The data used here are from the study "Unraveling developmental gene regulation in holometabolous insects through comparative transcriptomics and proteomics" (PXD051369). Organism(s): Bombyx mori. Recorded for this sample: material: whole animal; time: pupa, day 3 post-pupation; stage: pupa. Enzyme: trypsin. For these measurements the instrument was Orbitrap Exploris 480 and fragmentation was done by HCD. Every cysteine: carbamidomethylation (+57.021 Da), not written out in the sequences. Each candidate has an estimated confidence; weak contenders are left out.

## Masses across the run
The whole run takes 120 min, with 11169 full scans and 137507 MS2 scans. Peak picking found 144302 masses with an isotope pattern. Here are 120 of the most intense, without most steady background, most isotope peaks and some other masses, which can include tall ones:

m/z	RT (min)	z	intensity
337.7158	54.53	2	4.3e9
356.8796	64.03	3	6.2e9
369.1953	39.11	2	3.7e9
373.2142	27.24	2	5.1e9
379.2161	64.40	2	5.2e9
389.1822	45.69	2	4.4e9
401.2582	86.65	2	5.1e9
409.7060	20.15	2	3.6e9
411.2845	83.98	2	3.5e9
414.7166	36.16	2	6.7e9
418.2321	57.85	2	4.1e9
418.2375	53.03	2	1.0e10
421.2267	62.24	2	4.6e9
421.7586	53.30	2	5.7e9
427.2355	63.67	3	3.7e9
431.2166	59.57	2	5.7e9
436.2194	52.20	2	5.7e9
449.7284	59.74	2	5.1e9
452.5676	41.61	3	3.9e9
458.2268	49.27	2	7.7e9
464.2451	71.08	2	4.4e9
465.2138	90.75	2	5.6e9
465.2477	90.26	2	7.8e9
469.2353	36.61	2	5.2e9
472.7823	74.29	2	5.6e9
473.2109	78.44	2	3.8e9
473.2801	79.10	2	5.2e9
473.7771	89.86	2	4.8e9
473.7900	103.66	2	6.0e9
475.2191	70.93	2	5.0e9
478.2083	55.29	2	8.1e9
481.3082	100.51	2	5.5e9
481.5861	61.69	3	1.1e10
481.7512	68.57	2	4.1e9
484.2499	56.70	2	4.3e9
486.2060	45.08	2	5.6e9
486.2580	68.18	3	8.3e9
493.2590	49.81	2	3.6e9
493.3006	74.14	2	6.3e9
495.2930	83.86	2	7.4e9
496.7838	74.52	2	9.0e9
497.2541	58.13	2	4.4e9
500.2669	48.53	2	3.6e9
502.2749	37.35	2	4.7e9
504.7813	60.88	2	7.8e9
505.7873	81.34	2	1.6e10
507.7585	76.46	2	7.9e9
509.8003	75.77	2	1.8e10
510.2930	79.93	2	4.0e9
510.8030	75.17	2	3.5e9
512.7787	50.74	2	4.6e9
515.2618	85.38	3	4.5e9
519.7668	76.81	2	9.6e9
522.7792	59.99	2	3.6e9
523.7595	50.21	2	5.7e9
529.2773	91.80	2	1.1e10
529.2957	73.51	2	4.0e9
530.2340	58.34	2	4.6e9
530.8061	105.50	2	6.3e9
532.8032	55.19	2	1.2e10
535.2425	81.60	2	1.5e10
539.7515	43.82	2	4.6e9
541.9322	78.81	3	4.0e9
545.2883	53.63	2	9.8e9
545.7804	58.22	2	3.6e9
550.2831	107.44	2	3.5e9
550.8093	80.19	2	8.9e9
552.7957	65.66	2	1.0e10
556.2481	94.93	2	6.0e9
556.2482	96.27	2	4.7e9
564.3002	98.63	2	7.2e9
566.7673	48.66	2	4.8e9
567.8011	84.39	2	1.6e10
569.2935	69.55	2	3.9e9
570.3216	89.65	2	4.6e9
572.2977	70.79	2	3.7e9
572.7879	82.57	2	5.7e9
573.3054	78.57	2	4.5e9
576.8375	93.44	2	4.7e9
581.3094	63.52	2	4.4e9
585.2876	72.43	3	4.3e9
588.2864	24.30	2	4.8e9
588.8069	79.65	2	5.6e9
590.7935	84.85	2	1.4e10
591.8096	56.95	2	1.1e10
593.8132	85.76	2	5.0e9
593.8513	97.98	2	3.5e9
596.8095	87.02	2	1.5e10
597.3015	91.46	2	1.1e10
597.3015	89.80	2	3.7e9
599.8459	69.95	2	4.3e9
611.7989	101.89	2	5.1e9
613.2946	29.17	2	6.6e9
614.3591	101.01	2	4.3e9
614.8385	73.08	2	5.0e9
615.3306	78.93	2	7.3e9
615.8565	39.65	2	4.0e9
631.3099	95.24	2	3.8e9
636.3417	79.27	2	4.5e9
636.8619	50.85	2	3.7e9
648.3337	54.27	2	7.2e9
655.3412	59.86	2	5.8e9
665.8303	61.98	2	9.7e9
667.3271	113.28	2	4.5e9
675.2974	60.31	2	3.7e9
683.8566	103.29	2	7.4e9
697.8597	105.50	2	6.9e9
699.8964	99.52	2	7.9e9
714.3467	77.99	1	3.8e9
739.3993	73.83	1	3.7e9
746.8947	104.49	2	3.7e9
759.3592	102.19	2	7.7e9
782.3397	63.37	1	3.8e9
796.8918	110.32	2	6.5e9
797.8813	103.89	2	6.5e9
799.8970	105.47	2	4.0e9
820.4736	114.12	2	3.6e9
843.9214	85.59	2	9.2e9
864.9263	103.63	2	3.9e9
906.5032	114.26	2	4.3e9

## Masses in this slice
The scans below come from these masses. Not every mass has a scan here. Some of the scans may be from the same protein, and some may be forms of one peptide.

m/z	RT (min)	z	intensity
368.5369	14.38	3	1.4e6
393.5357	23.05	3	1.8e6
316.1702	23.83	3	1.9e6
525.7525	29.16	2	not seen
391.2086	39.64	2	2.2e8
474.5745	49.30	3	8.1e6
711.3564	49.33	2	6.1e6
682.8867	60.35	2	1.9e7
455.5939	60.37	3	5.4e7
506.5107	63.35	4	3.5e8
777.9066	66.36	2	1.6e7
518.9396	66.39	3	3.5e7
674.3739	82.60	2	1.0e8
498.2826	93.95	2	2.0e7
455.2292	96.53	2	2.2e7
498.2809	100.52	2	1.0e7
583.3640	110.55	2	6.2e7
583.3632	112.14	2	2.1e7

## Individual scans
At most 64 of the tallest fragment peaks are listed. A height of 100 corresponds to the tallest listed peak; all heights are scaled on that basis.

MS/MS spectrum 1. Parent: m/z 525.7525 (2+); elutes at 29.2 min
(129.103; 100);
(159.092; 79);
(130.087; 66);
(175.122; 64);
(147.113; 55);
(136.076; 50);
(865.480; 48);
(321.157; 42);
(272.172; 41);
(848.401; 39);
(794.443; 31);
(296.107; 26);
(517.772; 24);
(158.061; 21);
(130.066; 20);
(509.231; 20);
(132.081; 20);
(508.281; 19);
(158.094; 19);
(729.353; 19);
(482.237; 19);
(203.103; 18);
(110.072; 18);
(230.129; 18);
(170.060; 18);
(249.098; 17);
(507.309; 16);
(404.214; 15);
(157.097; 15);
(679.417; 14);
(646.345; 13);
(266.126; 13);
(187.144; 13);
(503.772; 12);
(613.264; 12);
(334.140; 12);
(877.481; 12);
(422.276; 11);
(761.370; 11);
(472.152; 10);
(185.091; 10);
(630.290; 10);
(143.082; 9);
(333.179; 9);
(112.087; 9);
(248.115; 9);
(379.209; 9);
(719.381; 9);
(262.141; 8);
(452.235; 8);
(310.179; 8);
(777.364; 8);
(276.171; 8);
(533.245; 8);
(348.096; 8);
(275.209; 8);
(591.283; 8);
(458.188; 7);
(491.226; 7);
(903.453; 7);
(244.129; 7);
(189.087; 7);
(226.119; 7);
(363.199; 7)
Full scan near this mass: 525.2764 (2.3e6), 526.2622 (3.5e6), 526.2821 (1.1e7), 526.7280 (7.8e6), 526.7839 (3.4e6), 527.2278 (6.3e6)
Putative peptide: TTSDLEAADK
Certainty: 0.99
Marked peaks: y1-H2O at 129.103; y1-NH3 at 130.087; y1 at 147.113; y8 at 848.401; b2 at 203.103; y4 at 404.214; y6 at 646.345; y7 at 761.370; b2-H2O at 185.091; y3 at 333.179; y2 at 262.141; y2-H2O at 244.129
Likely also present: WADKEFKK, 2+, precursor 526.28. Ions: y2 at 275.209; y3 at 422.276; b5 at 630.290; y5 at 679.417; b6 at 777.364; y6 at 794.443; y7 at 865.480

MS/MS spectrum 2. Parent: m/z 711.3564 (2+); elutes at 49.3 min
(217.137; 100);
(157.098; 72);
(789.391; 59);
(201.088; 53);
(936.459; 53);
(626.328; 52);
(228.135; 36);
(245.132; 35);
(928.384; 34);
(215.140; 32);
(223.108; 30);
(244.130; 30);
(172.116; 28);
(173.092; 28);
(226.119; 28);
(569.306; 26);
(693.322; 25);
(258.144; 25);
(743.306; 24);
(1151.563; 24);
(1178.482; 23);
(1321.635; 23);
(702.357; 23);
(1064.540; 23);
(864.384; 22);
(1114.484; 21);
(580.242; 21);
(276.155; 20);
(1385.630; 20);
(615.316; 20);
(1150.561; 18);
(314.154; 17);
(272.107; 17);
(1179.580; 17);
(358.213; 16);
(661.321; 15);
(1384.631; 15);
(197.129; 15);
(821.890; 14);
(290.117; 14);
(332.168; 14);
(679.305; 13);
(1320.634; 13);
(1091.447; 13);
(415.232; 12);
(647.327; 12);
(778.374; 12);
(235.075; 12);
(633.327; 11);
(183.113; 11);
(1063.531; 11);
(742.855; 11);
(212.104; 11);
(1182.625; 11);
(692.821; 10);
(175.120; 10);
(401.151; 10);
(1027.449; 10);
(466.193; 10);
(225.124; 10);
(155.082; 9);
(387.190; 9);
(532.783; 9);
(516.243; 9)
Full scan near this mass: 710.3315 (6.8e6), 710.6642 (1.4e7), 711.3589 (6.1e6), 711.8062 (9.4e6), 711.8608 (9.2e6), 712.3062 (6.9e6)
Putative peptide: ELDKFYGPGGPNK
Certainty: 0.99
Marked peaks: y8 at 789.391; y9 at 936.459; y7 at 626.328; a2 at 215.140; y2-NH3 at 244.130; y6 at 569.306; precursor-H2O(2+) at 702.357; b5-H2O at 615.316; y11 at 1179.580; y3 at 358.213; y4 at 415.232; b6-H2O at 778.374; b5 at 633.327; internal GPG at 212.104; b2-H2O at 225.124; y10(2+) at 532.783

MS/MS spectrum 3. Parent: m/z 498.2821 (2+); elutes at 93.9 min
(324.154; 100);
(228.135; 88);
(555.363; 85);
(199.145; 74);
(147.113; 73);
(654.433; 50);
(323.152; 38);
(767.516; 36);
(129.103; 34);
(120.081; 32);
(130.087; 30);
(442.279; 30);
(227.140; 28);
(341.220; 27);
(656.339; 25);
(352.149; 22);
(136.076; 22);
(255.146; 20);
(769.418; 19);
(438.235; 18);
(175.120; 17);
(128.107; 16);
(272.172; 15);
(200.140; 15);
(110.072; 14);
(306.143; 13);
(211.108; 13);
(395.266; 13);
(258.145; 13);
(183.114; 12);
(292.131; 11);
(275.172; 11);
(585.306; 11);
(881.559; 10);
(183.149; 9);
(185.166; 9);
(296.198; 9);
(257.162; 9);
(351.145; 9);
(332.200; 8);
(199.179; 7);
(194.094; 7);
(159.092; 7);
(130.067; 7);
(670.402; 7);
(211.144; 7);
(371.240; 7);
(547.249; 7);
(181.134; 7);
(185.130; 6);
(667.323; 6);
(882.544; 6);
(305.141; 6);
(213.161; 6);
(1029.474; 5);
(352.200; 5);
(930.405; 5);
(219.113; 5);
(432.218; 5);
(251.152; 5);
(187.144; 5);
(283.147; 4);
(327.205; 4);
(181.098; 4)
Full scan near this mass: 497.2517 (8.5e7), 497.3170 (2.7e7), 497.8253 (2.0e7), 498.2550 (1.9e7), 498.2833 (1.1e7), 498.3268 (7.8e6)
Putative peptide: [Acetyl]-ALIAFYQK
Certainty: 0.85
Lower-ranked matches: anything else 0.15
Marked peaks: a2 at 199.145; y1 at 147.113; y1-H2O at 129.103; Imm-F at 120.081; y1-NH3 at 130.087; b2 at 227.140; y5 at 656.339; Imm-Y at 136.076; y3 at 438.235; y2-NH3 at 258.145; y2 at 275.172; y4 at 585.306; y2-H2O at 257.162; internal IAF at 332.200

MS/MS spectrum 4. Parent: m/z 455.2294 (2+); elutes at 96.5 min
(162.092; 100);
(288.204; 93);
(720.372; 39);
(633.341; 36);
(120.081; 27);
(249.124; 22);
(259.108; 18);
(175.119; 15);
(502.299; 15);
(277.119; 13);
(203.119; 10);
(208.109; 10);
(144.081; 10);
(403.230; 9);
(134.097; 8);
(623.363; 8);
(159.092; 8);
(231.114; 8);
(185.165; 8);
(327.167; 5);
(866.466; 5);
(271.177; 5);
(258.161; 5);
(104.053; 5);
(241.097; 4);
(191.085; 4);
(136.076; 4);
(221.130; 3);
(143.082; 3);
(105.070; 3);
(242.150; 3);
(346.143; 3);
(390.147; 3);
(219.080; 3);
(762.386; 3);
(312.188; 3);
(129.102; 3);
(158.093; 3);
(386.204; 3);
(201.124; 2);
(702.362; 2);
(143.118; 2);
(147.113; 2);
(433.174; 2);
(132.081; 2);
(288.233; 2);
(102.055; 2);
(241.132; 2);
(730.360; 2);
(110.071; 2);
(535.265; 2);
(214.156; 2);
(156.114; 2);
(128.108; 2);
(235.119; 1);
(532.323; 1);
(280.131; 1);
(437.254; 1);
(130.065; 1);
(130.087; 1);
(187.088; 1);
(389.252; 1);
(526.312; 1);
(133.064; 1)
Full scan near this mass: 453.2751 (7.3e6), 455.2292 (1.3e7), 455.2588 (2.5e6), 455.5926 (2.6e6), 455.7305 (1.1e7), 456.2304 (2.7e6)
Putative peptide: [Acetyl]-FSMVDIR
Certainty: 0.85
Lower-ranked matches: anything else 0.15
Marked peaks: a1 at 162.092; y2 at 288.204; y6 at 720.372; y5 at 633.341; Imm-F at 120.081; a2 at 249.124; b2-H2O at 259.108; y1 at 175.119; y4 at 502.299; b2 at 277.119; y3 at 403.230; y2-NH3 at 271.177; Imm-M at 104.053; internal SM-CO at 191.085; internal MVD at 346.143; b3-H2O at 390.147; internal SM at 219.080; y1-NH3 at 158.093; y3-NH3 at 386.204; y6-H2O at 702.362; internal SMVD at 433.174

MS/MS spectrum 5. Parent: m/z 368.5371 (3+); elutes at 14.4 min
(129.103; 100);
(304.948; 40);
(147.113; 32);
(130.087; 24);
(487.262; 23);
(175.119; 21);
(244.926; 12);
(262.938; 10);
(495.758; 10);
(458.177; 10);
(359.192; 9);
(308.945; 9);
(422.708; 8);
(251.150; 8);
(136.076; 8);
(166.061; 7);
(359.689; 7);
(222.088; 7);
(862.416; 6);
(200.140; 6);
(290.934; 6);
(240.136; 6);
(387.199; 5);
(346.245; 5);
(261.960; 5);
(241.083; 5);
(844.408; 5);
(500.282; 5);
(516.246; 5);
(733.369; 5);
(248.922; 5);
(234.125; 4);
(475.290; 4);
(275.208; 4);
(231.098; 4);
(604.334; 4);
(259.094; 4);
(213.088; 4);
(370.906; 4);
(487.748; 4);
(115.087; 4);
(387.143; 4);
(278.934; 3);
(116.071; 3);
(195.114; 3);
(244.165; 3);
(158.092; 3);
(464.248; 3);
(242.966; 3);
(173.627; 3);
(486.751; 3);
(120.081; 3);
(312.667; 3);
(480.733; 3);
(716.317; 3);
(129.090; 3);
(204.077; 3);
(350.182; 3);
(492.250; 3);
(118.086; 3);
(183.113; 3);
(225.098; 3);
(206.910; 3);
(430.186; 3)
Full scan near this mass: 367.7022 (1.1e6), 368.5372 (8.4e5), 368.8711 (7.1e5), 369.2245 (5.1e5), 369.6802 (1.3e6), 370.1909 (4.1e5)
Putative peptide: IKEEEEAKK
Certainty: 0.99
Marked peaks: y1-H2O at 129.103; y1 at 147.113; y1-NH3 at 130.087; y8(2+) at 495.758; y7-H2O(2+) at 422.708; y7 at 862.416; y3 at 346.245; y7-H2O at 844.408; y6 at 733.369; y4 at 475.290; y2 at 275.208; y5 at 604.334; y3(2+) at 173.627; y8-H2O(2+) at 486.751

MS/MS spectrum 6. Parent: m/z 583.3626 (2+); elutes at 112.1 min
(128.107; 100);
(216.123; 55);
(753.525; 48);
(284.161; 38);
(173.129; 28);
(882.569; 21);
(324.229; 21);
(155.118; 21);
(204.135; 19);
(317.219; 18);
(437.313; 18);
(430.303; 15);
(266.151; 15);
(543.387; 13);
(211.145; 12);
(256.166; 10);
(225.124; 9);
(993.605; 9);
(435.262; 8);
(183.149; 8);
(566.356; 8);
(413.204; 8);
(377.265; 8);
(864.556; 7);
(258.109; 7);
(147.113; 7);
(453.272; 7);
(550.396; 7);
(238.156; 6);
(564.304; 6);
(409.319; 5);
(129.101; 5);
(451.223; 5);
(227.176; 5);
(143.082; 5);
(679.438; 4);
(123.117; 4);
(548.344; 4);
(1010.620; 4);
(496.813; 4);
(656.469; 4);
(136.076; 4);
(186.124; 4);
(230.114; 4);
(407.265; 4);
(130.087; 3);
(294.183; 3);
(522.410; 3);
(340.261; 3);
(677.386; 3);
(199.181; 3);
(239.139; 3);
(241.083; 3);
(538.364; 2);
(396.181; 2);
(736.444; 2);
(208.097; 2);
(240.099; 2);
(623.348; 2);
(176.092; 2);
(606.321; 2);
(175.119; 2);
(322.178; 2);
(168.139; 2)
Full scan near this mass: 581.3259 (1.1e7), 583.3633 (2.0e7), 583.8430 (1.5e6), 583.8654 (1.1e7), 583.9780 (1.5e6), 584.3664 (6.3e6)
Putative peptide: [Acetyl]-LQEPILLLGK
Certainty: 0.85
Lower-ranked matches: anything else 0.15
Marked peaks: a1 at 128.107; y7 at 753.525; b2 at 284.161; y8 at 882.569; internal PIL at 324.229; y2 at 204.135; y3 at 317.219; internal PILL at 437.313; y4 at 430.303; b2-H2O at 266.151; y5 at 543.387; internal PI at 211.145; a2 at 256.166; y9-NH3 at 993.605; internal PI-CO at 183.149; b3 at 413.204; y7(2+) at 377.265; y8-H2O at 864.556; internal QE at 258.109; y1 at 147.113; internal EPIL at 453.272; internal PILLL at 550.396; internal IL at 227.176; y9 at 1010.620; y9-H2O(2+) at 496.813; y6 at 656.469; y2-H2O at 186.124; internal QE-CO at 230.114; y1-NH3 at 130.087; internal ILL at 340.261; internal IL-CO at 199.181; b3-NH3 at 396.181; internal QE-H2O at 240.099

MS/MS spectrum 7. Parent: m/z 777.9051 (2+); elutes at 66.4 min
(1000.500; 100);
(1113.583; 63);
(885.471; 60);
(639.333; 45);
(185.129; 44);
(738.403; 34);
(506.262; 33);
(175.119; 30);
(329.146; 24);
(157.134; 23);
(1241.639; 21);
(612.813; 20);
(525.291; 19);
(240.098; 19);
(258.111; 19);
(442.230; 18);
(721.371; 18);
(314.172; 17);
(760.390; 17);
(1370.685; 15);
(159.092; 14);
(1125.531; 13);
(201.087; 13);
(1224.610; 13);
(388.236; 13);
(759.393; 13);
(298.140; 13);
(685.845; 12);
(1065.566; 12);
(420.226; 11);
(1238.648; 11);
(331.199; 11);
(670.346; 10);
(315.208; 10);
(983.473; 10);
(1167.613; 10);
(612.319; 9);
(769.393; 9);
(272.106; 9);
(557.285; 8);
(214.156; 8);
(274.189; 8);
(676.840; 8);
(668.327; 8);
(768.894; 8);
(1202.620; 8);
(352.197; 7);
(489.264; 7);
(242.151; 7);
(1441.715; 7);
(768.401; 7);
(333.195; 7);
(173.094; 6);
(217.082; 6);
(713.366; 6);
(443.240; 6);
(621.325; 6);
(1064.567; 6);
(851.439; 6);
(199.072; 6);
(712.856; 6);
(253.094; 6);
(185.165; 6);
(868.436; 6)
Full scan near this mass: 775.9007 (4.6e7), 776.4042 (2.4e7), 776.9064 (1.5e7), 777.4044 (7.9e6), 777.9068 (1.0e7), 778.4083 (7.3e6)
Putative peptide: IAEQLDFVNHNVR
Certainty: 0.99
Marked peaks: y8 at 1000.500; y9 at 1113.583; y7 at 885.471; y5 at 639.333; b2 at 185.129; y6 at 738.403; y1 at 175.119; internal AEQ at 329.146; a2 at 157.134; y10 at 1241.639; y10-NH3(2+) at 612.813; y4 at 525.291; internal EQ-H2O at 240.098; internal EQ at 258.111; b4 at 442.230; y12(2+) at 721.371; b3 at 314.172; y11 at 1370.685; internal AE at 201.087; y10-NH3 at 1224.610; y11(2+) at 685.845; b6 at 670.346; y8-NH3 at 983.473; y10-H2O(2+) at 612.319; precursor-NH3(2+) at 769.393; internal QL-CO at 214.156; y2 at 274.189; y11-H2O(2+) at 676.840; precursor-H2O(2+) at 768.894; internal QL at 242.151; y12 at 1441.715; internal AE-CO at 173.094; y7(2+) at 443.240; y10(2+) at 621.325; y12-NH3(2+) at 712.856

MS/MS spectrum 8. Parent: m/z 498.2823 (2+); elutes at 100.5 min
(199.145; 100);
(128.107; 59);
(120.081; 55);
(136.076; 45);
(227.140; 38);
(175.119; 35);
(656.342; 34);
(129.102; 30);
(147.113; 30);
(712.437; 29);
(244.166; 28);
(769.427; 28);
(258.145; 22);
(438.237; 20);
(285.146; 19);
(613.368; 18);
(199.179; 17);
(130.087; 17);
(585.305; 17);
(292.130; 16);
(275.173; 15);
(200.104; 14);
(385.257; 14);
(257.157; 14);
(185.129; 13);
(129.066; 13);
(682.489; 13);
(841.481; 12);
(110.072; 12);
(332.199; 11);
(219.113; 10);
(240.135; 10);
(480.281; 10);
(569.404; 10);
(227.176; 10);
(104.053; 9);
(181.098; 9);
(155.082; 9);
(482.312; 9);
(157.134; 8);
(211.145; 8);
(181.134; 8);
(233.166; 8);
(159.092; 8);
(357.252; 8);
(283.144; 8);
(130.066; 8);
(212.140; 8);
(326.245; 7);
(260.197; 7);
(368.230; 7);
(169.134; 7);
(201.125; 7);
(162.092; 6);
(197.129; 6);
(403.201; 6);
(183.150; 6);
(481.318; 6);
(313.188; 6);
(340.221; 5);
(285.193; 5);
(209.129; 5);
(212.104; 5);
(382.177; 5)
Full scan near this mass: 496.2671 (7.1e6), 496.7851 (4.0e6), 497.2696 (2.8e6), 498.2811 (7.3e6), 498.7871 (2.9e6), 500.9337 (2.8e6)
The same precursor as scan 3, but 7 min later. Shared peaks include that scan's b2, y1, y2, y3, y4 and y5.
Putative peptide: [Acetyl]-ALIAFYQK
Certainty: 0.85
Lower-ranked matches: anything else 0.15
Marked peaks: a2 at 199.145; Imm-F at 120.081; Imm-Y at 136.076; b2 at 227.140; y5 at 656.342; y1-H2O at 129.102; y1 at 147.113; y6 at 769.427; y2-NH3 at 258.145; y3 at 438.237; internal LI-CO at 199.179; y1-NH3 at 130.087; y4 at 585.305; internal YQ at 292.130; y2 at 275.173; internal IA at 185.129; internal IAF at 332.199; internal AF at 219.113; internal LI at 227.176; internal IA-CO at 157.134; b3 at 340.221; b2-H2O at 209.129; internal AFY at 382.177

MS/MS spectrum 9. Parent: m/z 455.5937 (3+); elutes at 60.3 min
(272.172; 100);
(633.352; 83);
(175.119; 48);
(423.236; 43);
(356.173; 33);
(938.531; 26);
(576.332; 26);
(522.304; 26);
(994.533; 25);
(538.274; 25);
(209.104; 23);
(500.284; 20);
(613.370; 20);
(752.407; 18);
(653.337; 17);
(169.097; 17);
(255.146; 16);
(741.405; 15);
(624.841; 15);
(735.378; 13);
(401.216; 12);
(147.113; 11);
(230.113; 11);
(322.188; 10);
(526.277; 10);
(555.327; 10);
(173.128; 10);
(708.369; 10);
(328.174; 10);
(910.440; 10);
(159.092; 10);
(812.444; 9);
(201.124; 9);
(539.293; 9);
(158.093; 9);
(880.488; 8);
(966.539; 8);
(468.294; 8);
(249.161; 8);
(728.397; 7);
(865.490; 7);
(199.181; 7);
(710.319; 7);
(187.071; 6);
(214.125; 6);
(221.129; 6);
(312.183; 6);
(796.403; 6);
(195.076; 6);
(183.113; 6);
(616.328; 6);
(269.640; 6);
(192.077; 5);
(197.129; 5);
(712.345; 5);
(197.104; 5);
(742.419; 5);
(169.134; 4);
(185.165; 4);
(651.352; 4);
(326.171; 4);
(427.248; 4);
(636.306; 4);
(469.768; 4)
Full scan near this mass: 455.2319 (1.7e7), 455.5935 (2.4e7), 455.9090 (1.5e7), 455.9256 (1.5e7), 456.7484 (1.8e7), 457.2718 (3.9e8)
Putative peptide: VNGRPLDLVEPR
Certainty: 0.99
Marked peaks: y2 at 272.172; y11(2+) at 633.352; y1 at 175.119; y8 at 938.531; y10(2+) at 576.332; y4 at 500.284; y5 at 613.370; b7 at 752.407; y2-NH3 at 255.146; y11-NH3(2+) at 624.841; b7-NH3 at 735.378; y3 at 401.216; internal NGR at 328.174; y1-NH3 at 158.093; y6 at 728.397; b8 at 865.490; b4(2+) at 214.125; internal PLD at 326.171; y8(2+) at 469.768
Likely also present: AHFVAEGEVTFR, 3+, precursor 454.90. Ions: b2 at 209.104; y2 at 322.188; b3 at 356.173; y3 at 423.236; y4 at 522.304; b5 at 526.277; y5 at 651.352; y6 at 708.369; b7 at 712.345

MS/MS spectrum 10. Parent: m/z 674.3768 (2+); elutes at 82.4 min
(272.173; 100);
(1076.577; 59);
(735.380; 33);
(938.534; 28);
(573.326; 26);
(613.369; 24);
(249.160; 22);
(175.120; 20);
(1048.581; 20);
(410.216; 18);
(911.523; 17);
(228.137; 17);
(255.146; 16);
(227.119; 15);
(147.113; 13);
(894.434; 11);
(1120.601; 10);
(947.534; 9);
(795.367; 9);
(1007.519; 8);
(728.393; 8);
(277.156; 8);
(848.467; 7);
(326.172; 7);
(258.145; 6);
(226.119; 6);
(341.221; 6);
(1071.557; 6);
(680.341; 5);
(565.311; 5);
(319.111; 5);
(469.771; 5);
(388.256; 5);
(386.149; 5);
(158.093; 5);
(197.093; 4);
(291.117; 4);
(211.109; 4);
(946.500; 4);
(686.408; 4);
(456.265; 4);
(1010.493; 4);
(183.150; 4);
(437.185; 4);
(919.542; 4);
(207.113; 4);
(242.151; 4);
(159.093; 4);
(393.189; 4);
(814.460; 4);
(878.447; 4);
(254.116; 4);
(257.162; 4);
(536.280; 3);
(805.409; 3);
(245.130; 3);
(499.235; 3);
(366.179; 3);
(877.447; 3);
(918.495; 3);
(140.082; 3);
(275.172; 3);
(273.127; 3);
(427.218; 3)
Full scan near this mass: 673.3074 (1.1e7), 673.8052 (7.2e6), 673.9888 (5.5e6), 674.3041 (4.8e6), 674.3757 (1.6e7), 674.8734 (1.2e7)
Against scan 9, the neutral mass is about 17.02 Da lighter. The peaks in common include scan 9's y1, y2, y5, y6, y8 and y8(2+). Shifted by that mass: scan 9's b7 to 735.380, b8 to 848.467.
Putative peptide: VN[Ammonia-loss]GRPLDLVEPR
Certainty: 0.70
Lower-ranked matches: anything else 0.30
Marked peaks: y2 at 272.173; b10 at 1076.577; b7 at 735.380; y8 at 938.534; y5 at 613.369; y1 at 175.120; a10 at 1048.581; b4 at 410.216; y2-NH3 at 255.146; b9 at 947.534; y6 at 728.393; b8 at 848.467; internal PLD at 326.172; a3 at 226.119; y8(2+) at 469.771; y1-NH3 at 158.093; b2 at 197.093; a9 at 919.542; b4-NH3 at 393.189; b3 at 254.116

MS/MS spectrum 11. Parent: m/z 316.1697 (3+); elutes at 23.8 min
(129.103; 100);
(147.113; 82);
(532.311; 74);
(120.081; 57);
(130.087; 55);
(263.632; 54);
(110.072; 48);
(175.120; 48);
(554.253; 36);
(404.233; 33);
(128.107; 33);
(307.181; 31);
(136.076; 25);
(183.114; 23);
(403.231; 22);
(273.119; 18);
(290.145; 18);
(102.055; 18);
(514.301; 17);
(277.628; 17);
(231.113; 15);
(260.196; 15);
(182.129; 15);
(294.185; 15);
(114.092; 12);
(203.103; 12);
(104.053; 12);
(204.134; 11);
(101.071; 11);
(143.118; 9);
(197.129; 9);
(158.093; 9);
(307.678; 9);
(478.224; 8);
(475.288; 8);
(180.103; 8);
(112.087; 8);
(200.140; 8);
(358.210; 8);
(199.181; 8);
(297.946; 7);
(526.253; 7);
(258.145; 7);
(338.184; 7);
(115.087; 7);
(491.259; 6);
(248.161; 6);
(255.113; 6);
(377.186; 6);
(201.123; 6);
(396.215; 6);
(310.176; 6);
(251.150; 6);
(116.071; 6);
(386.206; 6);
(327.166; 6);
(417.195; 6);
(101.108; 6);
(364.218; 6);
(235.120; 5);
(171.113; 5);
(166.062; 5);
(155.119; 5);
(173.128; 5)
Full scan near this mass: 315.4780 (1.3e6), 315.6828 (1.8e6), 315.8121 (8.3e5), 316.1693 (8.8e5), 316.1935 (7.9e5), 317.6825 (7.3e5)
Putative peptide: MREHVFK
Certainty: 0.95
Marked peaks: y1-H2O at 129.103; y1 at 147.113; Imm-F at 120.081; y1-NH3 at 130.087; Imm-H at 110.072; b4 at 554.253; Imm-E at 102.055; b4(2+) at 277.628; y2 at 294.185; Imm-M at 104.053; y3(2+) at 197.129; Imm-R-NH3 at 112.087; b5(2+) at 327.166; b3 at 417.195; Imm-K at 101.108

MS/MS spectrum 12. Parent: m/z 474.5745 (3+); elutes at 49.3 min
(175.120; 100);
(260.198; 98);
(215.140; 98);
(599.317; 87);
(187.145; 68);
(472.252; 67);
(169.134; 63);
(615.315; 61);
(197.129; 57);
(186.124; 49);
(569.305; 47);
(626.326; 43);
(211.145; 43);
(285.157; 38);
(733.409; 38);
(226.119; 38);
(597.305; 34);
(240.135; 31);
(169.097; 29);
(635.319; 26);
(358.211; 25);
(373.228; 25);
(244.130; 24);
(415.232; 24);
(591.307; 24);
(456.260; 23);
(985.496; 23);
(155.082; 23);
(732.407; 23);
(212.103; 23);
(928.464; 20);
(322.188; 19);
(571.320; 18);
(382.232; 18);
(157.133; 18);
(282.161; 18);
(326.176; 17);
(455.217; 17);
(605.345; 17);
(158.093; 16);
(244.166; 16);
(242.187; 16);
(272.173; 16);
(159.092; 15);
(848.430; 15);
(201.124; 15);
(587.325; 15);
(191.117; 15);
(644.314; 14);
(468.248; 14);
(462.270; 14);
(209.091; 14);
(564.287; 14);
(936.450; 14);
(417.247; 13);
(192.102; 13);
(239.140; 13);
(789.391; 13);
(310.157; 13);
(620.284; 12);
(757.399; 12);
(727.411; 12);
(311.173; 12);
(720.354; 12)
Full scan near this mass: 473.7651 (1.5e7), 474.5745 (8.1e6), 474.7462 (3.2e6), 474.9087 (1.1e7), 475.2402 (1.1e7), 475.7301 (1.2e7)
Same neutral mass as scan 2, at another charge and at about the same time. The peaks in common include that scan's y3, y4, y6, y7, y8 and y9.
Putative peptide: ELDKFYGPGGPNK
Certainty: 0.99
Marked peaks: a2 at 215.140; y5 at 472.252; b5-H2O at 615.315; y6 at 569.305; y7 at 626.326; y6(2+) at 285.157; y3 at 358.211; y2-NH3 at 244.130; y4 at 415.232; internal GPG at 212.103; b4-H2O at 468.248; y9 at 936.450; y8 at 789.391

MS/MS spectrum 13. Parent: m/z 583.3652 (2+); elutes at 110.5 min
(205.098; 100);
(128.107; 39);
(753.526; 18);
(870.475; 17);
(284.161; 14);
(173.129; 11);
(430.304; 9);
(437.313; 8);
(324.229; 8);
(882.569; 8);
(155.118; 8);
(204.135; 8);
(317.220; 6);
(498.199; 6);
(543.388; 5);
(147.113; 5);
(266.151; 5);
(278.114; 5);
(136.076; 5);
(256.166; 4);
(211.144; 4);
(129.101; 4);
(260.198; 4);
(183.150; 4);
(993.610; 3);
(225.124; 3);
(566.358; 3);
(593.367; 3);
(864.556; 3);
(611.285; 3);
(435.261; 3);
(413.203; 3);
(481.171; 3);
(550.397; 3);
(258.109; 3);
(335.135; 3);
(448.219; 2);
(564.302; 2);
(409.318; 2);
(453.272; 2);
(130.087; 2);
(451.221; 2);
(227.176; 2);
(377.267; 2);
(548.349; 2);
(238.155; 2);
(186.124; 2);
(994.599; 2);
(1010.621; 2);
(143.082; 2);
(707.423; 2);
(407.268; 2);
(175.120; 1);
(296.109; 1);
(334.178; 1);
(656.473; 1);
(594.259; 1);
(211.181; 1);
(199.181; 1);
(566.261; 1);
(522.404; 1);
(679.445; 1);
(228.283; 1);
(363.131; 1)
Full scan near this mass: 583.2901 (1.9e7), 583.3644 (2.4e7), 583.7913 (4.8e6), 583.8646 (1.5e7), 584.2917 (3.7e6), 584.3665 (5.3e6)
Same precursor as scan 6, but 2 min earlier. Recurring here: that scan's y3, y4, y5, y6, y7, y7(2+), y8 and y9.
Putative peptide: [Acetyl]-LQEPILLLGK
Certainty: 0.90
Marked peaks: a1 at 128.107; y7 at 753.526; b2 at 284.161; y4 at 430.304; internal PILL at 437.313; internal PIL at 324.229; y8 at 882.569; y2 at 204.135; y3 at 317.220; y5 at 543.388; y1 at 147.113; b2-H2O at 266.151; a2 at 256.166; y1-H2O at 129.101; y9-NH3 at 993.610; y8-H2O at 864.556; b3 at 413.203; internal PILLL at 550.397; internal EPIL at 453.272; y1-NH3 at 130.087; y7(2+) at 377.267; y2-H2O at 186.124; y9 at 1010.621; y6 at 656.473

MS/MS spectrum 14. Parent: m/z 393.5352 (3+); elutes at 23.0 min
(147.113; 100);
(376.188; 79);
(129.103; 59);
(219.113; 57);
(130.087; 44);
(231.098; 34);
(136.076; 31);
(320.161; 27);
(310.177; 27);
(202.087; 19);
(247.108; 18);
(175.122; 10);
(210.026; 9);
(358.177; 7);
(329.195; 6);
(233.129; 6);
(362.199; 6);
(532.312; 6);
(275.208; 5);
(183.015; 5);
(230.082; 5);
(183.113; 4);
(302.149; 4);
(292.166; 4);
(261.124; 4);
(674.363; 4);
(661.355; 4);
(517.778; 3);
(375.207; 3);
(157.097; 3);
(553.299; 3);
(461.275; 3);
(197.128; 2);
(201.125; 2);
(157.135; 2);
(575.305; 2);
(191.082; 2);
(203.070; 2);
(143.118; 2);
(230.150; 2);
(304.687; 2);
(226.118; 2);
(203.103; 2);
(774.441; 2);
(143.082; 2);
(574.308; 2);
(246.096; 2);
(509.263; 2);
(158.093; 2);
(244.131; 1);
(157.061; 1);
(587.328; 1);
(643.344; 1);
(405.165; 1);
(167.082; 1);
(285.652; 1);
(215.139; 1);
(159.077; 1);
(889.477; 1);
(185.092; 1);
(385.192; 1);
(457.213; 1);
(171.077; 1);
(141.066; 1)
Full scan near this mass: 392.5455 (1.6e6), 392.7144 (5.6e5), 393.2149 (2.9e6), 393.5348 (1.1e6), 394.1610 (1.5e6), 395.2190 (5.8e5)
Relative to scan 1, this peptide measures about 128.09 Da heavier. The peaks in common include that scan's b2 and y1. Shifted by that mass: that scan's y3 to 461.275 (y4 here), y4 to 532.312 (y5 here), y6 to 774.441 (y7 here), y7 to 889.477 (y8 here).
Putative peptide: TTSDLEAADKK
Certainty: 0.99
Marked peaks: y1 at 147.113; y1-H2O at 129.103; y1-NH3 at 130.087; y5 at 532.312; y2 at 275.208; y6 at 661.355; y4 at 461.275; b2 at 203.103; y7 at 774.441; y6-H2O at 643.344; b4 at 405.165; y8 at 889.477; b2-H2O at 185.092

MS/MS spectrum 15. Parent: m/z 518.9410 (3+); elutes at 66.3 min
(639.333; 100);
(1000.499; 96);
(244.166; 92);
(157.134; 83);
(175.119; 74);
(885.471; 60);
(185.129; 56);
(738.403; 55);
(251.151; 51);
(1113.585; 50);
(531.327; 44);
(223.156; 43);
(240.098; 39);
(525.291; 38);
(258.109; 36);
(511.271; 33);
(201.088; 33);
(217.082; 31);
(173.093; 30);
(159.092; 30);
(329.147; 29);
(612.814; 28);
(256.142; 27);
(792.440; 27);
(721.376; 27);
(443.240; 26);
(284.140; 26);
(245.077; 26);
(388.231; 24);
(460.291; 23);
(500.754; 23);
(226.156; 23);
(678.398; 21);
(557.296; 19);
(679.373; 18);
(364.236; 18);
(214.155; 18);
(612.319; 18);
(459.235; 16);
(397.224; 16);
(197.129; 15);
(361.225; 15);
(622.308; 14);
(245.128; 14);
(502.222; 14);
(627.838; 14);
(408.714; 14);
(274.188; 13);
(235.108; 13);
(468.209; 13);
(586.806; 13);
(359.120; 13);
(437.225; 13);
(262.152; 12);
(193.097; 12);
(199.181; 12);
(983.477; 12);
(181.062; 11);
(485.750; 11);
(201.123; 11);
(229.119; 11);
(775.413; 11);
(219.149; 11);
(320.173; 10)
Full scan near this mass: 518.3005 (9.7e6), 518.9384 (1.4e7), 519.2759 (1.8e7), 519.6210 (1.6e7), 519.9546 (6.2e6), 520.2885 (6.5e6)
Same neutral mass as scan 7, in a different charge state and at about the same time. The peaks in common include that scan's y2, y4, y5, y6, y7, y7(2+), y8 and y9.
Putative peptide: IAEQLDFVNHNVR
Certainty: 0.99
Marked peaks: y5 at 639.333; y8 at 1000.499; a2 at 157.134; y1 at 175.119; y7 at 885.471; b2 at 185.129; y6 at 738.403; y9 at 1113.585; internal EQ-H2O at 240.098; y4 at 525.291; internal EQ at 258.109; internal AE at 201.088; internal AE-CO at 173.093; internal AEQ at 329.147; y10-NH3(2+) at 612.814; y7(2+) at 443.240; y3 at 388.231; y8(2+) at 500.754; y9(2+) at 557.296; y10-H2O(2+) at 612.319; y5-NH3 at 622.308; y2 at 274.188; y8-NH3 at 983.477; internal LD-CO at 201.123; internal LD at 229.119; y5(2+) at 320.173

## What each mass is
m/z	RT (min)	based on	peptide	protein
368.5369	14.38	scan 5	IKEEEEAKK	EF-hand domain-containing protein (A0A8R2AKI3)
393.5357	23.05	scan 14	TTSDLEAADKK	EF-hand domain-containing protein (A0A8R2AKI3)
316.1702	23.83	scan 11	MREHVFK	EF-hand domain-containing protein (A0A8R2AKI3)
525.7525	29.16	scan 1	TTSDLEAADK	EF-hand domain-containing protein (A0A8R2AKI3)
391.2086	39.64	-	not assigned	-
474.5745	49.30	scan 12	ELDKFYGPGGPNK	EF-hand domain-containing protein (A0A8R2AKI3)
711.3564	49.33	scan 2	ELDKFYGPGGPNK	EF-hand domain-containing protein (A0A8R2AKI3)
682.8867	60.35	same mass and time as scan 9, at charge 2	VNGRPLDLVEPR	RpS16
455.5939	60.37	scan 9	VNGRPLDLVEPR	RpS16
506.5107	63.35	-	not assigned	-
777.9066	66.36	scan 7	IAEQLDFVNHNVR	EF-hand domain-containing protein (A0A8R2AKI3)
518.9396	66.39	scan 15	IAEQLDFVNHNVR	EF-hand domain-containing protein (A0A8R2AKI3)
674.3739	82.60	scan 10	VN[Ammonia-loss]GRPLDLVEPR (uncertain)	RpS16, if the peptide is right
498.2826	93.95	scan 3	[Acetyl]-ALIAFYQK	RpS16
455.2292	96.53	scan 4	[Acetyl]-FSMVDIR	RpS16
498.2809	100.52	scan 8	[Acetyl]-ALIAFYQK	RpS16
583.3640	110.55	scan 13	[Acetyl]-LQEPILLLGK	RpS16
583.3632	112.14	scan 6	[Acetyl]-LQEPILLLGK	RpS16

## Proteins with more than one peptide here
- Scans 1, 2, 5, 7, 11, 12, 14 and 15: 6 peptides of EF-hand domain-containing protein (101746062, A0A8R2AKI3). These scans cover residues 76-88, 149-159, 192-200, 258-270 and 282-288 of its 597 residues.
- Scans 3, 4, 6, 8, 9 and 13: 4 peptides of Small ribosomal subunit protein uS9 (RpS16, Q5UAM6). These scans cover residues 39-50, 56-65, 68-74 and 96-103 of its 151 residues. Scan 10 may belong here too.